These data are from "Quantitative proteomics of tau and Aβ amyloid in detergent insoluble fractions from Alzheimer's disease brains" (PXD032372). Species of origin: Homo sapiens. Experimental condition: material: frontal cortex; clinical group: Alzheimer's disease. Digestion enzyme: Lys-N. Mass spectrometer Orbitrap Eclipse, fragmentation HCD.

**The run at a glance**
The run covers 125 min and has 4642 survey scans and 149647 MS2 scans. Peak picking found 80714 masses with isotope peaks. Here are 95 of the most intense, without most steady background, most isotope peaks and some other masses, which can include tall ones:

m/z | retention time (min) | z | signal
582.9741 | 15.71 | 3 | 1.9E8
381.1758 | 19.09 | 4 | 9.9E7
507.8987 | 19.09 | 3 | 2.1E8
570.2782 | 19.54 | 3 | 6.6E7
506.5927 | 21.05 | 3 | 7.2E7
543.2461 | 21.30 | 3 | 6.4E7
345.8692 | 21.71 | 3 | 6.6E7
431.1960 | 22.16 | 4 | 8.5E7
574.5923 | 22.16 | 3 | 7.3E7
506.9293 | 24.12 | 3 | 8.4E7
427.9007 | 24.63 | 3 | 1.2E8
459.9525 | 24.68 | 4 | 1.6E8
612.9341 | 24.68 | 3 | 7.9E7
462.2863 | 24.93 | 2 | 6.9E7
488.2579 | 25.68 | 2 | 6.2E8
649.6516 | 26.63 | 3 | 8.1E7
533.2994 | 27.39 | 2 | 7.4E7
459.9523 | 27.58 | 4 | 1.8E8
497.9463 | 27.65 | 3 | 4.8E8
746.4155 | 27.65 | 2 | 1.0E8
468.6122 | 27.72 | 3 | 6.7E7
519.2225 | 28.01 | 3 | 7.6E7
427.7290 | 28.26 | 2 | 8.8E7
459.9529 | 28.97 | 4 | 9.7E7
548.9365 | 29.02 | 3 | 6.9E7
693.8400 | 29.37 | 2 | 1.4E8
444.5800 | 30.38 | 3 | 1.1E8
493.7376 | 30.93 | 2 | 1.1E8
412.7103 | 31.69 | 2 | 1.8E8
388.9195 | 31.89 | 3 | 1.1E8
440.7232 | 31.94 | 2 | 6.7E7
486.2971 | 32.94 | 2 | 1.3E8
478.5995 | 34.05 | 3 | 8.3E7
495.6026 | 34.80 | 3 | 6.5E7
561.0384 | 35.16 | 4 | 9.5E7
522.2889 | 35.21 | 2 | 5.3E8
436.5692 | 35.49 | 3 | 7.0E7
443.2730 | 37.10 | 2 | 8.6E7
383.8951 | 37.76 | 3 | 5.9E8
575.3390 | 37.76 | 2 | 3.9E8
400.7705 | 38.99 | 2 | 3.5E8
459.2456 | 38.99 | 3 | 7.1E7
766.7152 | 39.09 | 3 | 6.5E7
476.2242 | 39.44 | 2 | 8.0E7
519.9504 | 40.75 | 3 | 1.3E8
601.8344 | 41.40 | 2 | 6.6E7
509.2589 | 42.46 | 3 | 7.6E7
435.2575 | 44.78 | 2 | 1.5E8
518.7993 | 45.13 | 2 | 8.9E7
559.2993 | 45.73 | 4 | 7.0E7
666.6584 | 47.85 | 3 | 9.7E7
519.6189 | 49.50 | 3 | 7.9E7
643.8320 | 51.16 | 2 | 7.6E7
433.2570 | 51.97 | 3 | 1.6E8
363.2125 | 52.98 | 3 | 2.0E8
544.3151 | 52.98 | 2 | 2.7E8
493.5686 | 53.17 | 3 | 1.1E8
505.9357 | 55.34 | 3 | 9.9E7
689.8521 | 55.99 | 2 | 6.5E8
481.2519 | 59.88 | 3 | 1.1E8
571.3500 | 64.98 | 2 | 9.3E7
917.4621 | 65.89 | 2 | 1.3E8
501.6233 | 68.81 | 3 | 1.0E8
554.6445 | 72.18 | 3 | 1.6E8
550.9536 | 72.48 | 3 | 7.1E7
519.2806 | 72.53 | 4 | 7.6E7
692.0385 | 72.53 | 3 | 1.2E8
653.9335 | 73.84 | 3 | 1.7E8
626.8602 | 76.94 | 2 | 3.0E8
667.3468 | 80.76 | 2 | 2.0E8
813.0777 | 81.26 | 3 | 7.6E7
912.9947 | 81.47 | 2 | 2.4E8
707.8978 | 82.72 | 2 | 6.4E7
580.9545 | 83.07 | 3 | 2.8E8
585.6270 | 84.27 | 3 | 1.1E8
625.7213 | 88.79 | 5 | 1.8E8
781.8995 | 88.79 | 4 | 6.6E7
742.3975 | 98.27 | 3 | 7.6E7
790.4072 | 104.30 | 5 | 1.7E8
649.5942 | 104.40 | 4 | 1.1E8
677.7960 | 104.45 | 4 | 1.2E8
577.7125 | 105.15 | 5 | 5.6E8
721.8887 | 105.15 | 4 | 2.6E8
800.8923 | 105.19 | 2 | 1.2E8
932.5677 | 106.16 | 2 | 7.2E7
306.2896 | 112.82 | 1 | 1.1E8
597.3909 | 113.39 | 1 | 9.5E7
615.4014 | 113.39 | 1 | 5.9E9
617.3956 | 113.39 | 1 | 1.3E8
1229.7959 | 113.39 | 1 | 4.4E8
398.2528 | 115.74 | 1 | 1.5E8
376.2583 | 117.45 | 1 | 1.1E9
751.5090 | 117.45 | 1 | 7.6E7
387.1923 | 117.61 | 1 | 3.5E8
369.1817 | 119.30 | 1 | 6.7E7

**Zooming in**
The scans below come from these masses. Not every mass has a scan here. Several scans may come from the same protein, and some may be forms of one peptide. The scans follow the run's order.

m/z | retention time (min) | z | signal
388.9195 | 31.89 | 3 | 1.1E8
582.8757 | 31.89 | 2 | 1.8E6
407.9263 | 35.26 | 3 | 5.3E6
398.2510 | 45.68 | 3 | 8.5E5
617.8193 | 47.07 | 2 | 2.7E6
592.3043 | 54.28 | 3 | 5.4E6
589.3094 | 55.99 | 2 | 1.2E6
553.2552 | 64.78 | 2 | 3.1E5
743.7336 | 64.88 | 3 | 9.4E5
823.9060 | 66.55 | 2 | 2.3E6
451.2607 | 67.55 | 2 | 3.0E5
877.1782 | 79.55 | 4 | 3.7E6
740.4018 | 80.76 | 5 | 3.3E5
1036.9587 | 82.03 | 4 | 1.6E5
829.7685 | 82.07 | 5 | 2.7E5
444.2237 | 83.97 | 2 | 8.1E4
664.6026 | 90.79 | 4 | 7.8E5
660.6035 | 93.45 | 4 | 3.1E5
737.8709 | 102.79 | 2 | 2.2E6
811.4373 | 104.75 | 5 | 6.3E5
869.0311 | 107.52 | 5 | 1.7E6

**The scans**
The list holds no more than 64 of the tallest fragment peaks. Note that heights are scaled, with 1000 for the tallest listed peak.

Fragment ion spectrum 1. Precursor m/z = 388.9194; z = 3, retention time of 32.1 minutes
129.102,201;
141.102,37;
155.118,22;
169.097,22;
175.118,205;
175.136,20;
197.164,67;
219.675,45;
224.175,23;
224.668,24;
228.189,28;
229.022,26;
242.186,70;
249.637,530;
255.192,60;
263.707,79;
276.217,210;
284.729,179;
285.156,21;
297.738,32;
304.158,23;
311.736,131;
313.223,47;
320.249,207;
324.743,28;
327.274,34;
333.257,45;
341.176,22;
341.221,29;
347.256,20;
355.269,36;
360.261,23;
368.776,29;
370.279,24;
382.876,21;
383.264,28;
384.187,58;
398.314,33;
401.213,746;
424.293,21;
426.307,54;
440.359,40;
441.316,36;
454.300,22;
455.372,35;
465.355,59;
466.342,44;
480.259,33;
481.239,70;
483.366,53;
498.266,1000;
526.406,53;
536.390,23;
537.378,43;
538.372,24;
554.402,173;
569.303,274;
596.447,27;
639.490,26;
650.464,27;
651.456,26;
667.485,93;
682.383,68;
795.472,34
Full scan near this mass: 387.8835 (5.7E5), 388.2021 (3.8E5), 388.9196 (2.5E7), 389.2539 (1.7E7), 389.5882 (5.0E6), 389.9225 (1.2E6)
Peak labels: {"int AP-CO": 141.102, "int AP": 169.097, "y1": 175.118, "b2-H2O": 224.175, "b2": 242.186, "y4 2+": 249.637, "y5 2+": 285.156, "y2": 304.158, "int IKI": 355.269, "b3": 370.279, "y3-NH3": 384.187, "y3": 401.213, "int KIIA": 426.307, "a4": 455.372, "b4-H2O": 465.355, "b4-NH3": 466.342, "y4-H2O": 480.259, "y4-NH3": 481.239, "b4": 483.366, "y4": 498.266, "y5": 569.303, "b5": 596.447, "a6": 639.490, "b6-NH3": 650.464, "b6": 667.485, "y6": 682.383, "y7": 795.472}
Top candidate: KIKIIAPPER (prob. 99%)

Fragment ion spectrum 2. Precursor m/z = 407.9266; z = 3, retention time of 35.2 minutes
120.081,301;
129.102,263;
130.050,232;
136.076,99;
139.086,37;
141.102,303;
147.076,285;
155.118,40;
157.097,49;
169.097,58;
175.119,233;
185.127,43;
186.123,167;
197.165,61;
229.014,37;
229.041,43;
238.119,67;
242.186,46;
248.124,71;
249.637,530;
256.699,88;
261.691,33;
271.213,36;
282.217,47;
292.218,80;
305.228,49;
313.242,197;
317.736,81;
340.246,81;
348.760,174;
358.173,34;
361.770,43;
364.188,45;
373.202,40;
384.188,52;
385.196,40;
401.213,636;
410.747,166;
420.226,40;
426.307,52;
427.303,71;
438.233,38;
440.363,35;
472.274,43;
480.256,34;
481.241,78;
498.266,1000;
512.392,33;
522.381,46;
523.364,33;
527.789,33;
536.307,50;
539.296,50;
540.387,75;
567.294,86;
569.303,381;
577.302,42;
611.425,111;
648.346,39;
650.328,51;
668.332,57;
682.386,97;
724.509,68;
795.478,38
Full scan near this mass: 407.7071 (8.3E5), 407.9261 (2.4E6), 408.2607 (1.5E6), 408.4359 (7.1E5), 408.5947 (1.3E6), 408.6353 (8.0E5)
Peak labels: {"b2-H2O 2+": 141.102, "int AP": 169.097, "y1": 175.119, "int IA": 185.127, "b1": 186.123, "int IK": 242.186, "y4 2+": 249.637, "b4-H2O 2+": 261.691, "a2": 271.213, "y3-NH3": 384.188, "y3": 401.213, "int KIIA": 426.307, "b3": 427.303, "y4-H2O": 480.256, "y4-NH3": 481.241, "y4": 498.266, "a4": 512.392, "b4-NH3": 523.364, "b4": 540.387, "y5": 569.303, "y6": 682.386, "b6": 724.509, "y7": 795.478}
Top candidate: [Carbamidomethyl]-KIKIIAPPER (prob. 35%); KIK[Carbamidomethyl]IIAPPER (prob. 20%); K[Carbamidomethyl]IKIIAPPER (prob. 15%)
Too few site-determining ions to place the modification firmly.

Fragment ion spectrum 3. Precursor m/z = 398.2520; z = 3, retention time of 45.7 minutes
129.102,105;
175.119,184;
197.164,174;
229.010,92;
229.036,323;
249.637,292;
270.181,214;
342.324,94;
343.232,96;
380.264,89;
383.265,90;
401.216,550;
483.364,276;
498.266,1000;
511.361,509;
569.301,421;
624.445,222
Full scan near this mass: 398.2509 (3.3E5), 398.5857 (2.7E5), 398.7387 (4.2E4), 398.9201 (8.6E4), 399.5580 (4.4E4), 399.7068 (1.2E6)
Relative to scan 1, the neutral mass is about 28.00 Da heavier. Recurring here: scan 1's y1, y3, y4, y4 2+ and y5. Moved by the same mass: scan 1's b2 to 270.181, b4 to 511.361, b5 to 624.445.
Peak labels: {"a1": 129.102, "y1": 175.119, "y4 2+": 249.637, "b2": 270.181, "b3-H2O": 380.264, "y3": 401.216, "a4": 483.364, "y4": 498.266, "b4": 511.361, "y5": 569.301, "b5": 624.445}
Top candidate: [Formyl]-KIKIIAPPER (prob. 65%); K[Formyl]IKIIAPPER (prob. 10%); KIK[Formyl]IIAPPER (prob. 10%)
Too few site-determining ions to place the modification firmly.

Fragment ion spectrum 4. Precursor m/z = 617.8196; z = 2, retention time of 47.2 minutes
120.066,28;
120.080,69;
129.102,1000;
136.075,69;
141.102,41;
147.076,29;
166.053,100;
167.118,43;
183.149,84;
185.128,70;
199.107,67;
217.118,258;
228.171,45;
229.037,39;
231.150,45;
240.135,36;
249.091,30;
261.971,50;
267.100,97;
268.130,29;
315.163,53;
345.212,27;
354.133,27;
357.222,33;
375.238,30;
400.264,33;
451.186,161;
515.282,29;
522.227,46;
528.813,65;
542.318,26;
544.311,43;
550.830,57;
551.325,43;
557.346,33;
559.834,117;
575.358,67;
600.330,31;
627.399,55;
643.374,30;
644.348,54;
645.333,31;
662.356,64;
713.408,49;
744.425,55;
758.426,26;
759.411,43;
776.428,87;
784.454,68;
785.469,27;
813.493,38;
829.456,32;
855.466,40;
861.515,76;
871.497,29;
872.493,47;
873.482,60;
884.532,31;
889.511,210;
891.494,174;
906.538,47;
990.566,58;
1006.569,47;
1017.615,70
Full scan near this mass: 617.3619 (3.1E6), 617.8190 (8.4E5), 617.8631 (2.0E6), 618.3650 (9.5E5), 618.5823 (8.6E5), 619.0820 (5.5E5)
Peak labels: {"y1": 166.053, "y2-H2O": 249.091, "y2": 267.100, "b2": 315.163, "y3": 354.133, "y4": 451.186, "y5": 522.227, "b5": 600.330, "b6": 713.408, "b7": 784.454}
Top candidate: KE[Carbamidomethyl]ITALAPSTM[Oxidation] (prob. 25%); [Carbamidomethyl]-KEITALAPSTM[Oxidation] (prob. 10%)
Too few site-determining ions to place the modification firmly.

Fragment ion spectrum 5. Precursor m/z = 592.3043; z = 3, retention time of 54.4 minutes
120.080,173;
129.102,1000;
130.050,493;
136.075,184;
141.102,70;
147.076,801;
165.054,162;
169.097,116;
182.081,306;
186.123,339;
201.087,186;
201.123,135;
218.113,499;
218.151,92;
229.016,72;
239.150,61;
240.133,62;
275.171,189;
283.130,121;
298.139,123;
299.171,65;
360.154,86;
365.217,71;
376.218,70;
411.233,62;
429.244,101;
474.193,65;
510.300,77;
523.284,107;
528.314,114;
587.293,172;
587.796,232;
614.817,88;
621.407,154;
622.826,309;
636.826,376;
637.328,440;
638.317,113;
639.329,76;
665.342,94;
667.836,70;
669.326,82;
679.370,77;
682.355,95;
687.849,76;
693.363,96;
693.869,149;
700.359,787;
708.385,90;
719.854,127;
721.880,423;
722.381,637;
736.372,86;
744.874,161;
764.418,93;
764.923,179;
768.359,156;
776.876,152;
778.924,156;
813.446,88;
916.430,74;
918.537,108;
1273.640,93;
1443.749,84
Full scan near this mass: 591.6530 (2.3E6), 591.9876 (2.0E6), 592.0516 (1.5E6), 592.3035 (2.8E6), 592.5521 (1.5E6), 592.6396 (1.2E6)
Peak labels: {"imm F": 120.080, "b2 2+": 129.102, "imm Y": 136.075, "y1": 182.081, "y2": 283.130, "b6": 621.407, "b13-NH3 2+": 687.849, "b9": 918.537}
Top candidate: KKPAPVPAEPFDNTTY (prob. 90%)

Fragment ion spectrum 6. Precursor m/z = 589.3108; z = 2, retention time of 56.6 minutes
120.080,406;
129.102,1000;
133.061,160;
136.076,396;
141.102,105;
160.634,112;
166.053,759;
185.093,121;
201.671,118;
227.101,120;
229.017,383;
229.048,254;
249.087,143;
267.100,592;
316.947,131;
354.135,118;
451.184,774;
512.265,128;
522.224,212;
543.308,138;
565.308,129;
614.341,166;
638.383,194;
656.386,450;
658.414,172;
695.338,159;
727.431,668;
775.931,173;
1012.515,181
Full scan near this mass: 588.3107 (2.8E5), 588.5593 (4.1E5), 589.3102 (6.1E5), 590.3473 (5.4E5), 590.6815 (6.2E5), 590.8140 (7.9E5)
Peak labels: {"y1": 166.053, "int PS": 185.093, "y2-H2O": 249.087, "y2": 267.100, "y3": 354.135, "y4": 451.184, "y5": 522.224, "b5": 543.308, "b6-H2O": 638.383, "b6": 656.386, "b7": 727.431}
Top candidate: KEITALAPSTM[Oxidation] (prob. 99%)

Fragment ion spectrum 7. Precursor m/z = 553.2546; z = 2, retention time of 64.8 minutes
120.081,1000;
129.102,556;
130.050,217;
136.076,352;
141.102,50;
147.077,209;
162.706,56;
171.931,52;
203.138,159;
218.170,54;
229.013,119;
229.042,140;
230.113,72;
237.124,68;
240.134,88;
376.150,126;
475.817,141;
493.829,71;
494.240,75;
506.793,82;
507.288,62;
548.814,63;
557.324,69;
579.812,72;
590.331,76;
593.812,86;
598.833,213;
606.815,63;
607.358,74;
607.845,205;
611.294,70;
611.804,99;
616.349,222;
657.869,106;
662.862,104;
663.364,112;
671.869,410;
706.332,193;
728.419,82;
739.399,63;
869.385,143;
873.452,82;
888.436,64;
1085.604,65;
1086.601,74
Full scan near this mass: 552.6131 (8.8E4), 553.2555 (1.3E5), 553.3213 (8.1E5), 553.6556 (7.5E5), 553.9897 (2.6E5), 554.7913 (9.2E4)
Peak labels: {"imm F": 120.081, "imm Y": 136.076, "y2": 237.124, "int YPD": 376.150, "b4": 494.240, "b6": 706.332, "b7": 869.385}
Top candidate: KAMYPDYFA (prob. 90%)

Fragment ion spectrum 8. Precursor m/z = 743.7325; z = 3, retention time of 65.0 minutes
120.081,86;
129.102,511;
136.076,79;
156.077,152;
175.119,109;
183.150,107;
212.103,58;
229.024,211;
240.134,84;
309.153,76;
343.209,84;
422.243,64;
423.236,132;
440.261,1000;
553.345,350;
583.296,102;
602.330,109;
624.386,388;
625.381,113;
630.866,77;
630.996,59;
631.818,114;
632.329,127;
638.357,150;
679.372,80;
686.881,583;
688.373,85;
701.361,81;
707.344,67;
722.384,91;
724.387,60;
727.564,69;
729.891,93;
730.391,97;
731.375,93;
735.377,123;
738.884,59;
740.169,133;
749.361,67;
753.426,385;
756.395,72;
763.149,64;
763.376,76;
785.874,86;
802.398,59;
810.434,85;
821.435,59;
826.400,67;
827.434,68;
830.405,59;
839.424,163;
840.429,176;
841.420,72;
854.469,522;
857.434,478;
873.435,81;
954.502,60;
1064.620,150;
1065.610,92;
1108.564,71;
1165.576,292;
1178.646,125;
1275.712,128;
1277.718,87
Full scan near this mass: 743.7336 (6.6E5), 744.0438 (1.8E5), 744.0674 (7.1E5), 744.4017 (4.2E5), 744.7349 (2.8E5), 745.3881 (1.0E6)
Peak labels: {"b2-H2O 2+": 120.081, "y1": 175.119, "int PGG": 212.103, "b2-NH3": 240.134, "int PPGG": 309.153, "y3": 343.209, "int PGGPL": 422.243, "y4-NH3": 423.236, "y4": 440.261, "y5": 553.345, "b11 2+": 583.296, "y6": 624.386, "b12 2+": 631.818, "y13 2+": 638.357, "b13-H2O 2+": 679.372, "y14 2+": 686.881, "b13 2+": 688.373, "b14-H2O 2+": 729.891, "b14-H2O 2+ iso1": 730.391, "b14 2+": 738.884, "y7": 753.426, "b6": 756.395, "b16-NH3 2+": 830.405, "b7-H2O": 839.424, "b7-H2O iso1": 840.429, "y8": 854.469, "b7": 857.434, "b8": 954.502, "y10": 1064.620, "b10": 1108.564, "b11": 1165.576, "y12": 1178.646, "y13": 1275.712}
Top candidate: KQLQEETPPGGPLTEALPPAR (prob. 99%)

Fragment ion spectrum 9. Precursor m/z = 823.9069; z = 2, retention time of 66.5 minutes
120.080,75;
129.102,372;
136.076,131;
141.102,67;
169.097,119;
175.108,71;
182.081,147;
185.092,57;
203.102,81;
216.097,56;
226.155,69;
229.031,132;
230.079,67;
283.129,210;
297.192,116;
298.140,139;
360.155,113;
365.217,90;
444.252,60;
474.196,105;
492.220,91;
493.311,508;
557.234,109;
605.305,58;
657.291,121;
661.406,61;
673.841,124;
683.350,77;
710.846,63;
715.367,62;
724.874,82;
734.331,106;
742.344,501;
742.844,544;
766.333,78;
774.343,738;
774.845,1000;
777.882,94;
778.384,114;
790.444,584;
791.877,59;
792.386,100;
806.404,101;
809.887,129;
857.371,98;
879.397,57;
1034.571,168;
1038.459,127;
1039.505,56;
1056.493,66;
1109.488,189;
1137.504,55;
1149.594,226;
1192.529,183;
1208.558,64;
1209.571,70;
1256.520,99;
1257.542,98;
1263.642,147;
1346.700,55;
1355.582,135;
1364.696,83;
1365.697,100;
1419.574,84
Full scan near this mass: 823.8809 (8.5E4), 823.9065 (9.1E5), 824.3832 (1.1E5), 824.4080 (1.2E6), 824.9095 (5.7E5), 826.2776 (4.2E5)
Against scan 5, the neutral mass is about 128.09 Da lighter. Recurring here: that scan's y1 and y2. Shifted by that mass: that scan's b6 to 493.311 (b5 here), b9 to 790.444 (b8 here).
Peak labels: {"imm F": 120.080, "imm Y": 136.076, "y1": 182.081, "b2": 226.155, "y2": 283.129, "b3": 297.192, "int PAE": 298.140, "int PFD": 360.155, "int PAPV": 365.217, "b9 2+": 444.252, "int PFDN": 474.196, "b5": 493.311, "int PAEPFD": 657.291, "b7": 661.406, "b13-H2O 2+": 673.841, "b8": 790.444, "y7": 857.371, "b10": 1034.571, "b11": 1149.594, "b12": 1263.642, "b13-H2O": 1346.700, "b13": 1364.696, "b13 iso1": 1365.697}
Top candidate: KPAPVPAEPFDNTTY (prob. 99%)

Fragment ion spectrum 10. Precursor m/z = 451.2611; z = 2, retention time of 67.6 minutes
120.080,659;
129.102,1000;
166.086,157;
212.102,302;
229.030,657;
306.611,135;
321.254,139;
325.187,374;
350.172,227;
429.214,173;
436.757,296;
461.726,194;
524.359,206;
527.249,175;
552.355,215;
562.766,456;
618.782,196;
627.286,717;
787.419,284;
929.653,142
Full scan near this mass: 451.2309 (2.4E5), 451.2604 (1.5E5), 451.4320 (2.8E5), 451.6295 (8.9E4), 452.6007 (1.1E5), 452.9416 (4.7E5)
Peak labels: {"imm F": 120.080, "y1": 166.086, "y3": 350.172, "a5": 524.359, "b5": 552.355}
Top candidate: KVPNLPSF (prob. 65%)

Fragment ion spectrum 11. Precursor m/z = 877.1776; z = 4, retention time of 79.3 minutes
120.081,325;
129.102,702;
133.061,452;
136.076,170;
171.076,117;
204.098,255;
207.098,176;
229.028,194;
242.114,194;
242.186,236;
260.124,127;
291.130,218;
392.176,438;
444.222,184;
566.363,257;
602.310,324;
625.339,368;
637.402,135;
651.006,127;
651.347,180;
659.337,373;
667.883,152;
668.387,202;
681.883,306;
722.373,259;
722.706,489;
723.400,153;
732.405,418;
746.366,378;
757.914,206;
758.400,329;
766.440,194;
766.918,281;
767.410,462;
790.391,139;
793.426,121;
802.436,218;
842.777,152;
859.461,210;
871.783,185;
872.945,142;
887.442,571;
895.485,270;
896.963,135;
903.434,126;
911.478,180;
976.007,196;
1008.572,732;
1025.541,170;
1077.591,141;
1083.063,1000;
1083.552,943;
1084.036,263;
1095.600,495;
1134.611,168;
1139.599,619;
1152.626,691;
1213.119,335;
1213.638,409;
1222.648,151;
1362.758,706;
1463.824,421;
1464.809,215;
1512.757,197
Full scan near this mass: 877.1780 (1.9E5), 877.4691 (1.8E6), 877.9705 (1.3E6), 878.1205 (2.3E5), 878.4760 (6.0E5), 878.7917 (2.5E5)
Peak labels: {"imm Y": 136.076, "b7 2+": 444.222, "y7": 790.391, "b7": 887.442}
Top candidate: KC[Carbamidomethyl]DVDIRKDLYANTVLSGGTTM[Oxidation]YPGIADRMQ at M+1 (prob. 50%); KC[Carbamidomethyl]DVDIRKDLYAN[Deamidated]TVLSGGTTM[Oxidation]YPGIADRMQ (prob. 10%)
A deamidated peptide is hard to tell from a heavier isotope of the unmodified one.

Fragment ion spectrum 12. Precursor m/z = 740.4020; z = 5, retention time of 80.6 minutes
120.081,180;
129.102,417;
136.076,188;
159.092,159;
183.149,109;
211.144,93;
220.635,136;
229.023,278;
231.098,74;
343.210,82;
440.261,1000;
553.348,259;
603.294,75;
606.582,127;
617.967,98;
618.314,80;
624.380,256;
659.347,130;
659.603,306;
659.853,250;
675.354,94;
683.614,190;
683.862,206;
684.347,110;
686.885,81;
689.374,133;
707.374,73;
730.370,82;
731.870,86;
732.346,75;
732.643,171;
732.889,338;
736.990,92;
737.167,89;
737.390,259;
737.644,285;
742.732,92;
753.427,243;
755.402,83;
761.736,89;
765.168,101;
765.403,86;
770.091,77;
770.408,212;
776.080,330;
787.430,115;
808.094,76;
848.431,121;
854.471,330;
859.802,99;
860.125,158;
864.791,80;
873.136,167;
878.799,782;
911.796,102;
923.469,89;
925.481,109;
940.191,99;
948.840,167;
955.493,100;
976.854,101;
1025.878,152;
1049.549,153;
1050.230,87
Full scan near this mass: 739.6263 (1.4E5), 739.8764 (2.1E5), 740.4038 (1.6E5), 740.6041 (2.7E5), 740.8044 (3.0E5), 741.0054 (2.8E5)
Relative to scan 8, the neutral mass is about 1468.80 Da heavier. The peaks in common include that scan's y3, y4, y5, y6, y7, y8 and y14 2+.
Peak labels: {"imm W": 159.092, "y4 2+": 220.635, "y3": 343.210, "y4": 440.261, "y5": 553.348, "y6": 624.380, "y14 2+": 686.885, "p-NH3 5+": 736.990, "y7": 753.427, "b18 3+": 776.080, "y8": 854.471, "b21 3+": 859.802, "b22 3+": 878.799, "b24 3+": 948.840, "y26 3+": 976.854}
Top candidate: KLRRESWEREVKQLQEETPPGGPLTEALPPAR (prob. 90%)

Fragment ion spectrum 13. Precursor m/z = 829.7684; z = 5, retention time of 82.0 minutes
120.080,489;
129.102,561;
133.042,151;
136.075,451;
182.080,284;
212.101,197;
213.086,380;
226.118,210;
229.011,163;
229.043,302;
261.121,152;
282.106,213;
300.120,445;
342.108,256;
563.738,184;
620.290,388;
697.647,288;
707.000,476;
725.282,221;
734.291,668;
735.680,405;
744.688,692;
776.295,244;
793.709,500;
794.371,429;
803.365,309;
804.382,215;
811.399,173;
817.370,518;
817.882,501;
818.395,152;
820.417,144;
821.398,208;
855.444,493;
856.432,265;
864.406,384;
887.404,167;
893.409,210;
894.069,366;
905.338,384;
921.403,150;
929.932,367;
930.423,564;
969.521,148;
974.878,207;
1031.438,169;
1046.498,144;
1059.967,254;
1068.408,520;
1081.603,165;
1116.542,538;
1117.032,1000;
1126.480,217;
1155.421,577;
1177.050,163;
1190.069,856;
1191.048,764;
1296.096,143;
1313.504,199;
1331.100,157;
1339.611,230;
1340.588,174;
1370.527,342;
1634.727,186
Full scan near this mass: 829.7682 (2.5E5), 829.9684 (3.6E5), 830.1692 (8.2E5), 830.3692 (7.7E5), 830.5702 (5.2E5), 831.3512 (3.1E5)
Peak labels: {"imm F": 120.080, "imm C(cam)": 133.042, "imm Y": 136.075, "y1": 182.080, "int PGG": 212.101, "int PD": 213.086, "int PQ": 226.118, "int PY": 261.121, "int PDS-H2O": 282.106, "int PDS": 300.120, "y2": 342.108, "b14 3+": 620.290, "b16 3+": 707.000, "y12-H2O 2+": 725.282, "y12 2+": 734.291, "b17 3+": 744.688, "y5": 776.295, "b18 3+": 793.709, "b12 2+": 817.370, "b20 3+": 864.406, "b21 3+": 893.409, "y6": 905.338, "b14-NH3 2+": 921.403, "b14 2+": 929.932, "b8-H2O": 1031.438, "b16 2+": 1059.967, "y7": 1068.408, "b17 2+": 1116.542, "y8": 1155.421, "b18 2+": 1190.069, "b20 2+": 1296.096, "y10": 1313.504, "b21-NH3 2+": 1331.100, "b21 2+": 1339.611, "y11": 1370.527}
Top candidate: KEAEEEFWYRQHPQPYIFPDSPGGTSYERYDC[Carbamidomethyl]Y (prob. 90%)

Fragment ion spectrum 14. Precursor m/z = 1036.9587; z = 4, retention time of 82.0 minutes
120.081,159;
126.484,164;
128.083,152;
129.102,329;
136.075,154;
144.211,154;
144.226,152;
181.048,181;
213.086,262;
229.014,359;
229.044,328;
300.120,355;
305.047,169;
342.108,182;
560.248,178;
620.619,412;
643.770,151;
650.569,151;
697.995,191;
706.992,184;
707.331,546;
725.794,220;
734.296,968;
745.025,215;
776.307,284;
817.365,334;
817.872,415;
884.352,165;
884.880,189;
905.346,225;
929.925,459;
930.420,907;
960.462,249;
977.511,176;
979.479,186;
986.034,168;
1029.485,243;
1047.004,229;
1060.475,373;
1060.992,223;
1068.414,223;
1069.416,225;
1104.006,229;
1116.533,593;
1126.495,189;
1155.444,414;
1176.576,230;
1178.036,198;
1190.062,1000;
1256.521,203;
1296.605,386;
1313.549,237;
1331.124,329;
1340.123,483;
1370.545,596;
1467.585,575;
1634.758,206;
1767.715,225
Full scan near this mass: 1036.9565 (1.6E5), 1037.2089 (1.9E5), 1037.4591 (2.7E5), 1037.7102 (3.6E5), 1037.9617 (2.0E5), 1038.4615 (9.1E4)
The same neutral mass as scan 13, in a different charge state and at about the same time. Shared peaks include that scan's b18 2+, y2, y5, y6, y7, y8, y11 and y12 2+.
Peak labels: {"imm F": 120.081, "imm Y": 136.075, "int PD": 213.086, "int PDS": 300.120, "y2": 342.108, "b16 3+": 706.992, "y12-NH3 2+": 725.794, "y12 2+": 734.296, "y5": 776.307, "b12 2+": 817.365, "b12 2+ iso1": 817.872, "y6": 905.346, "b14 2+": 929.925, "b14 2+ iso1": 930.420, "y7": 1068.414, "y7 iso1": 1069.416, "b17 2+": 1116.533, "y8": 1155.444, "b18 2+": 1190.062, "y21 2+": 1256.521, "b21-NH3 2+": 1331.124, "y11": 1370.545, "y12": 1467.585}
Top candidate: KEAEEEFWYRQHPQPYIFPDSPGGTSYERYDC[Carbamidomethyl]Y (prob. 90%)

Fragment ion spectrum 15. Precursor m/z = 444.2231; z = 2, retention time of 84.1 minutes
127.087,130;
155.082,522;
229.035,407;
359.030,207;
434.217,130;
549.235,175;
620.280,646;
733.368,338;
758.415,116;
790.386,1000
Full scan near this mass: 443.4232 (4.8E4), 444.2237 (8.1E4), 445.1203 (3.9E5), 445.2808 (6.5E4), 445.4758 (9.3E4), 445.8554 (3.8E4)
Peak labels: {"a2": 127.087, "b2": 155.082, "y3": 434.217, "y5": 620.280, "y6": 733.368, "y7": 790.386}
Top candidate: PGIADRMQ (prob. 99%)

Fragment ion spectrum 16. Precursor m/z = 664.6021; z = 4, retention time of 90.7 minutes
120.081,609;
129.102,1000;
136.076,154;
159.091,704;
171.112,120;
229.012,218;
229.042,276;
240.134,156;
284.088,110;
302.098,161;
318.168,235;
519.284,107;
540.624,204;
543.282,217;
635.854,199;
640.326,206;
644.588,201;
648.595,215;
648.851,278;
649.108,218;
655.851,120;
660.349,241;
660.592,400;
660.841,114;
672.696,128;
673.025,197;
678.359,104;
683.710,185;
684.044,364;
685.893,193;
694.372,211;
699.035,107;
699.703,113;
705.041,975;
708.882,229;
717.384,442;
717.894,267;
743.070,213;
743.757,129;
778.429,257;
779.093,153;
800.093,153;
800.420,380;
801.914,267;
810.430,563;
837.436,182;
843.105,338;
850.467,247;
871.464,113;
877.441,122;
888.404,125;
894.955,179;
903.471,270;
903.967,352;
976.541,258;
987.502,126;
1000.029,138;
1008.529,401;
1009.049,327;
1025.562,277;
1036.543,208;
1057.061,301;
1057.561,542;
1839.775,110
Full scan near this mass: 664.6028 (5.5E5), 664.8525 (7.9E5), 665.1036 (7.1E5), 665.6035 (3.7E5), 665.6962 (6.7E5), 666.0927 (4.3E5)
Peak labels: {"imm Y": 136.076, "imm W": 159.091, "b2-H2O": 240.134, "int EGD-H2O": 284.088, "int EGD": 302.098, "y12 3+": 540.624, "b5": 543.282, "y10 2+": 635.854, "b6": 640.326, "p-NH3 4+": 660.349, "y15 3+": 672.696, "y15 3+ iso1": 673.025, "y16 3+": 705.041, "y11-NH3 2+": 708.882, "y11 2+": 717.384, "y12-CH4SO 2+": 778.429, "y19 3+": 800.093, "y12-NH3 2+": 801.914, "y12 2+": 810.430, "y20 3+": 843.105, "b8": 850.467, "y13-CH4SO 2+": 871.464, "y13-NH3 2+": 894.955, "y13 2+": 903.471, "y13 2+ iso1": 903.967, "b16 2+": 976.541, "y15-NH3 2+": 1000.029, "y15 2+": 1008.529, "b9": 1036.543, "y16 2+": 1057.061, "y16 2+ iso1": 1057.561}
Top candidate: KEGDLPPLWWYIVTRPRERPM[Oxidation] (prob. 90%)

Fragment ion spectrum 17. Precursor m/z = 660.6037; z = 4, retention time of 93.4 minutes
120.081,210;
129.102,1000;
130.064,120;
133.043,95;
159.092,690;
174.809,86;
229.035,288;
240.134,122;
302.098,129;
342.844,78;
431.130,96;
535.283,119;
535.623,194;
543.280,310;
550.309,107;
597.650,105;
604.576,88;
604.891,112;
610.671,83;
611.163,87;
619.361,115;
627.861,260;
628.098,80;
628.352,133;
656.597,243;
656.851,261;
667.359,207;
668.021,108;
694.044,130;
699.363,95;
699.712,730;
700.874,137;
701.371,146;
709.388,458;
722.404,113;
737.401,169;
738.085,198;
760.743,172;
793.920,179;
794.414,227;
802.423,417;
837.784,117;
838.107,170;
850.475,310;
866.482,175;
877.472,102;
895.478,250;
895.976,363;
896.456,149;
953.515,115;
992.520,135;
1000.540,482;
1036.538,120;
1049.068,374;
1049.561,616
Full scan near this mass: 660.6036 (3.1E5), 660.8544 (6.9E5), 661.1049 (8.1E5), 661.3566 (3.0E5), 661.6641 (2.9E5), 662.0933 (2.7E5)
Relative to scan 16, the neutral mass is about 15.99 Da lighter. Recurring here: that scan's b5, b8 and b9. Shifted by that mass, divided by the ion's charge: that scan's y10 2+ to 627.861, y11 2+ to 709.388, y12 2+ to 802.423, y12 3+ to 535.283, y13 2+ to 895.478.
Peak labels: {"imm W": 159.092, "b2-H2O": 240.134, "int EGD": 302.098, "y12 3+": 535.283, "y12 3+ iso1": 535.623, "b5": 543.280, "y10 2+": 627.861, "y15 3+": 667.359, "y16 3+": 699.712, "y11-NH3 2+": 700.874, "y11-NH3 2+ iso1": 701.371, "y11 2+": 709.388, "y17 3+": 737.401, "y12-NH3 2+": 793.920, "y12 2+": 802.423, "y20 3+": 837.784, "b8": 850.475, "y13 2+": 895.478, "y13 2+ iso1": 895.976, "y15 2+": 1000.540, "b9": 1036.538, "y16 2+": 1049.068, "y16 2+ iso1": 1049.561}
Top candidate: KEGDLPPLWWYIVTRPRERPM (prob. 90%)

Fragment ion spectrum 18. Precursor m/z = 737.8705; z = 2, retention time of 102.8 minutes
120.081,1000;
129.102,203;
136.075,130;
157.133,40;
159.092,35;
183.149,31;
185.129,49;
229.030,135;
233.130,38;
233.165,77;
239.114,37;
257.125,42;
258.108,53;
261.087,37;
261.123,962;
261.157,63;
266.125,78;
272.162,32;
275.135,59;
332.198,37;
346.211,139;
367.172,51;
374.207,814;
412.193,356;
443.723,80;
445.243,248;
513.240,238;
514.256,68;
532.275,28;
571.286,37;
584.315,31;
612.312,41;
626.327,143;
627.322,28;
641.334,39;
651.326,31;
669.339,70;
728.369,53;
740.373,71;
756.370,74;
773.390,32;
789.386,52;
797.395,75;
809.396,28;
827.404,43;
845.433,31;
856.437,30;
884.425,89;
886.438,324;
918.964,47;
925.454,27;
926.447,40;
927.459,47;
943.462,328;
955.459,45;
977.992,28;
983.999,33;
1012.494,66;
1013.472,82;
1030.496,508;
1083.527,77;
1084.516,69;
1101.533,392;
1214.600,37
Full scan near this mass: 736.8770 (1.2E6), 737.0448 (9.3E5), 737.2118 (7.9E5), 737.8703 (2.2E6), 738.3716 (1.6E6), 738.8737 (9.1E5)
Peak labels: {"imm F": 120.081, "imm Y": 136.075, "int LA-CO": 157.133, "int LA": 185.129, "a2": 233.130, "int FL-CO": 233.165, "int TH": 239.114, "y2-H2O": 257.125, "y2-NH3": 258.108, "b2": 261.123, "int FL": 261.157, "int HQ": 266.125, "int LAS": 272.162, "y2": 275.135, "int FLA": 332.198, "a3": 346.211, "int THQ": 367.172, "b3": 374.207, "y3": 412.193, "y7 2+": 443.723, "b4": 445.243, "y4": 513.240, "b5": 532.275, "b6-H2O": 571.286, "int PYLTH": 612.312, "y5": 626.327, "int PYLTHQ": 740.373, "y6": 789.386, "y7": 886.438, "y8-H2O": 925.454, "y8": 943.462, "y9-NH3": 1013.472, "y9": 1030.496, "y10-H2O": 1083.527, "y10": 1101.533}
Top candidate: [Acetyl]-AFLASGPYLTHQQ (prob. 99%)

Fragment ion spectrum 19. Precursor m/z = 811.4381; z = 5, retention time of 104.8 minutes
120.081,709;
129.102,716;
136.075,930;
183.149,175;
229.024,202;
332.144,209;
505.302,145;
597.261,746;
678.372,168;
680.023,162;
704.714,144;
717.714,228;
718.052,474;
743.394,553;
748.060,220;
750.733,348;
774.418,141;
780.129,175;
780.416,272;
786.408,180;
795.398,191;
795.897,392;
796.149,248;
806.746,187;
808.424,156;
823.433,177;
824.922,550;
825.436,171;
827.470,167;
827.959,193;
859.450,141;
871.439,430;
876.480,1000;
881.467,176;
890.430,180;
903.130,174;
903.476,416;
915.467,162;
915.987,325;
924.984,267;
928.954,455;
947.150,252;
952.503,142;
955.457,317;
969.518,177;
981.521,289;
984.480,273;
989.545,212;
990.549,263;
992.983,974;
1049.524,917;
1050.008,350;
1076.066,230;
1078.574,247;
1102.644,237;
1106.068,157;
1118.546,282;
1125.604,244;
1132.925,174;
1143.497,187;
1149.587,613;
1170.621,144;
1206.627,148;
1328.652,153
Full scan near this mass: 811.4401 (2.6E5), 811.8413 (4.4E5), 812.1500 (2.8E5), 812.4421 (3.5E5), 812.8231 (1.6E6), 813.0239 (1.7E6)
Peak labels: {"imm F": 120.081, "y1-H2O": 129.102, "imm Y": 136.075, "b5": 597.261, "y6": 678.372, "b18 3+": 680.023, "b19 3+": 717.714, "b19 3+ iso1": 718.052, "b20 3+": 750.733, "y8-NH3": 859.450, "y8": 876.480, "b24 3+": 903.130, "b19 2+": 1076.066, "y10": 1102.644, "b20 2+": 1125.604}
Top candidate: KSHEDPRVVAAVRESVNYLVSQQNMLLIPTSFSPLK (prob. 60%)

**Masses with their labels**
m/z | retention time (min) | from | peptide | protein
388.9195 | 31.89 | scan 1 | KIKIIAPPER | ACTG1 (or a close relative)
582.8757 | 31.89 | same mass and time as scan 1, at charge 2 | KIKIIAPPER | ACTG1 (or a close relative)
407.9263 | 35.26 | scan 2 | [Carbamidomethyl]-KIKIIAPPER (only a guess) | ACTG1 (or a close relative), if the peptide is right
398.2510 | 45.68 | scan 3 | [Formyl]-KIKIIAPPER (site uncertain) | ACTG1 (or a close relative)
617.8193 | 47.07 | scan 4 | KE[Carbamidomethyl]ITALAPSTM[Oxidation] (only a guess) | ACTG1 (or a close relative), if the peptide is right
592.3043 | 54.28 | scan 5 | KKPAPVPAEPFDNTTY | NDUFV3
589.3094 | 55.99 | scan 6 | KEITALAPSTM[Oxidation] | ACTG1 (or a close relative)
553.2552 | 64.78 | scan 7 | KAMYPDYFA | NDUFB9
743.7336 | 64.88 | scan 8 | KQLQEETPPGGPLTEALPPAR | NDUFB9
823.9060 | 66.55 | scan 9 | KPAPVPAEPFDNTTY | NDUFV3
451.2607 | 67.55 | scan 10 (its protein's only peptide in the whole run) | KVPNLPSF (uncertain) | AP3S1, if the peptide is right (rests on one peptide)
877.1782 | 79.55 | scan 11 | KC[Carbamidomethyl]DVDIRKDLYANTVLSGGTTM[Oxidation]YPGIADRMQ at M+1 (only a guess) | ACTG1 (or a close relative), if the peptide is right
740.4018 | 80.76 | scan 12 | KLRRESWEREVKQLQEETPPGGPLTEALPPAR | NDUFB9
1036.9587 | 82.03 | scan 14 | KEAEEEFWYRQHPQPYIFPDSPGGTSYERYDC[Carbamidomethyl]Y | NDUFB9
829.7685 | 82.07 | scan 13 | KEAEEEFWYRQHPQPYIFPDSPGGTSYERYDC[Carbamidomethyl]Y | NDUFB9
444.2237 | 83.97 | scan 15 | PGIADRMQ | ACTG1 (or a close relative)
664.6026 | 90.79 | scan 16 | KEGDLPPLWWYIVTRPRERPM[Oxidation] | NDUFB9
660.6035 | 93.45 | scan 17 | KEGDLPPLWWYIVTRPRERPM | NDUFB9
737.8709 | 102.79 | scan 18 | [Acetyl]-AFLASGPYLTHQQ | NDUFB9
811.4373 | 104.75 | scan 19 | KSHEDPRVVAAVRESVNYLVSQQNMLLIPTSFSPLK (uncertain) | NIPSNAP3A, if the peptide is right
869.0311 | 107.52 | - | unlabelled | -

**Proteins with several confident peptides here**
- Scans 1, 3, 6 and 15: 3 peptides of Actin, cytoplasmic 2 (ACTG1, P63261). These scans cover residues 307-335 of its 375 residues. Each could also come from a close relative. Scans 2, 4 and 11 may belong here too.
- Scans 5 and 9: 2 peptides of NADH dehydrogenase [ubiquinone] flavoprotein 3, mitochondrial (NDUFV3, P56181). These scans cover residues 56-71 of its 108 residues.
- Scans 7, 8, 12, 13, 14, 16, 17 and 18: 6 peptides of NADH dehydrogenase [ubiquinone] 1 beta subcomplex subunit 9 (NDUFB9, Q9Y6M9). These scans cover residues 2-14, 65-97, 112-120 and 127-179 of its 179 residues.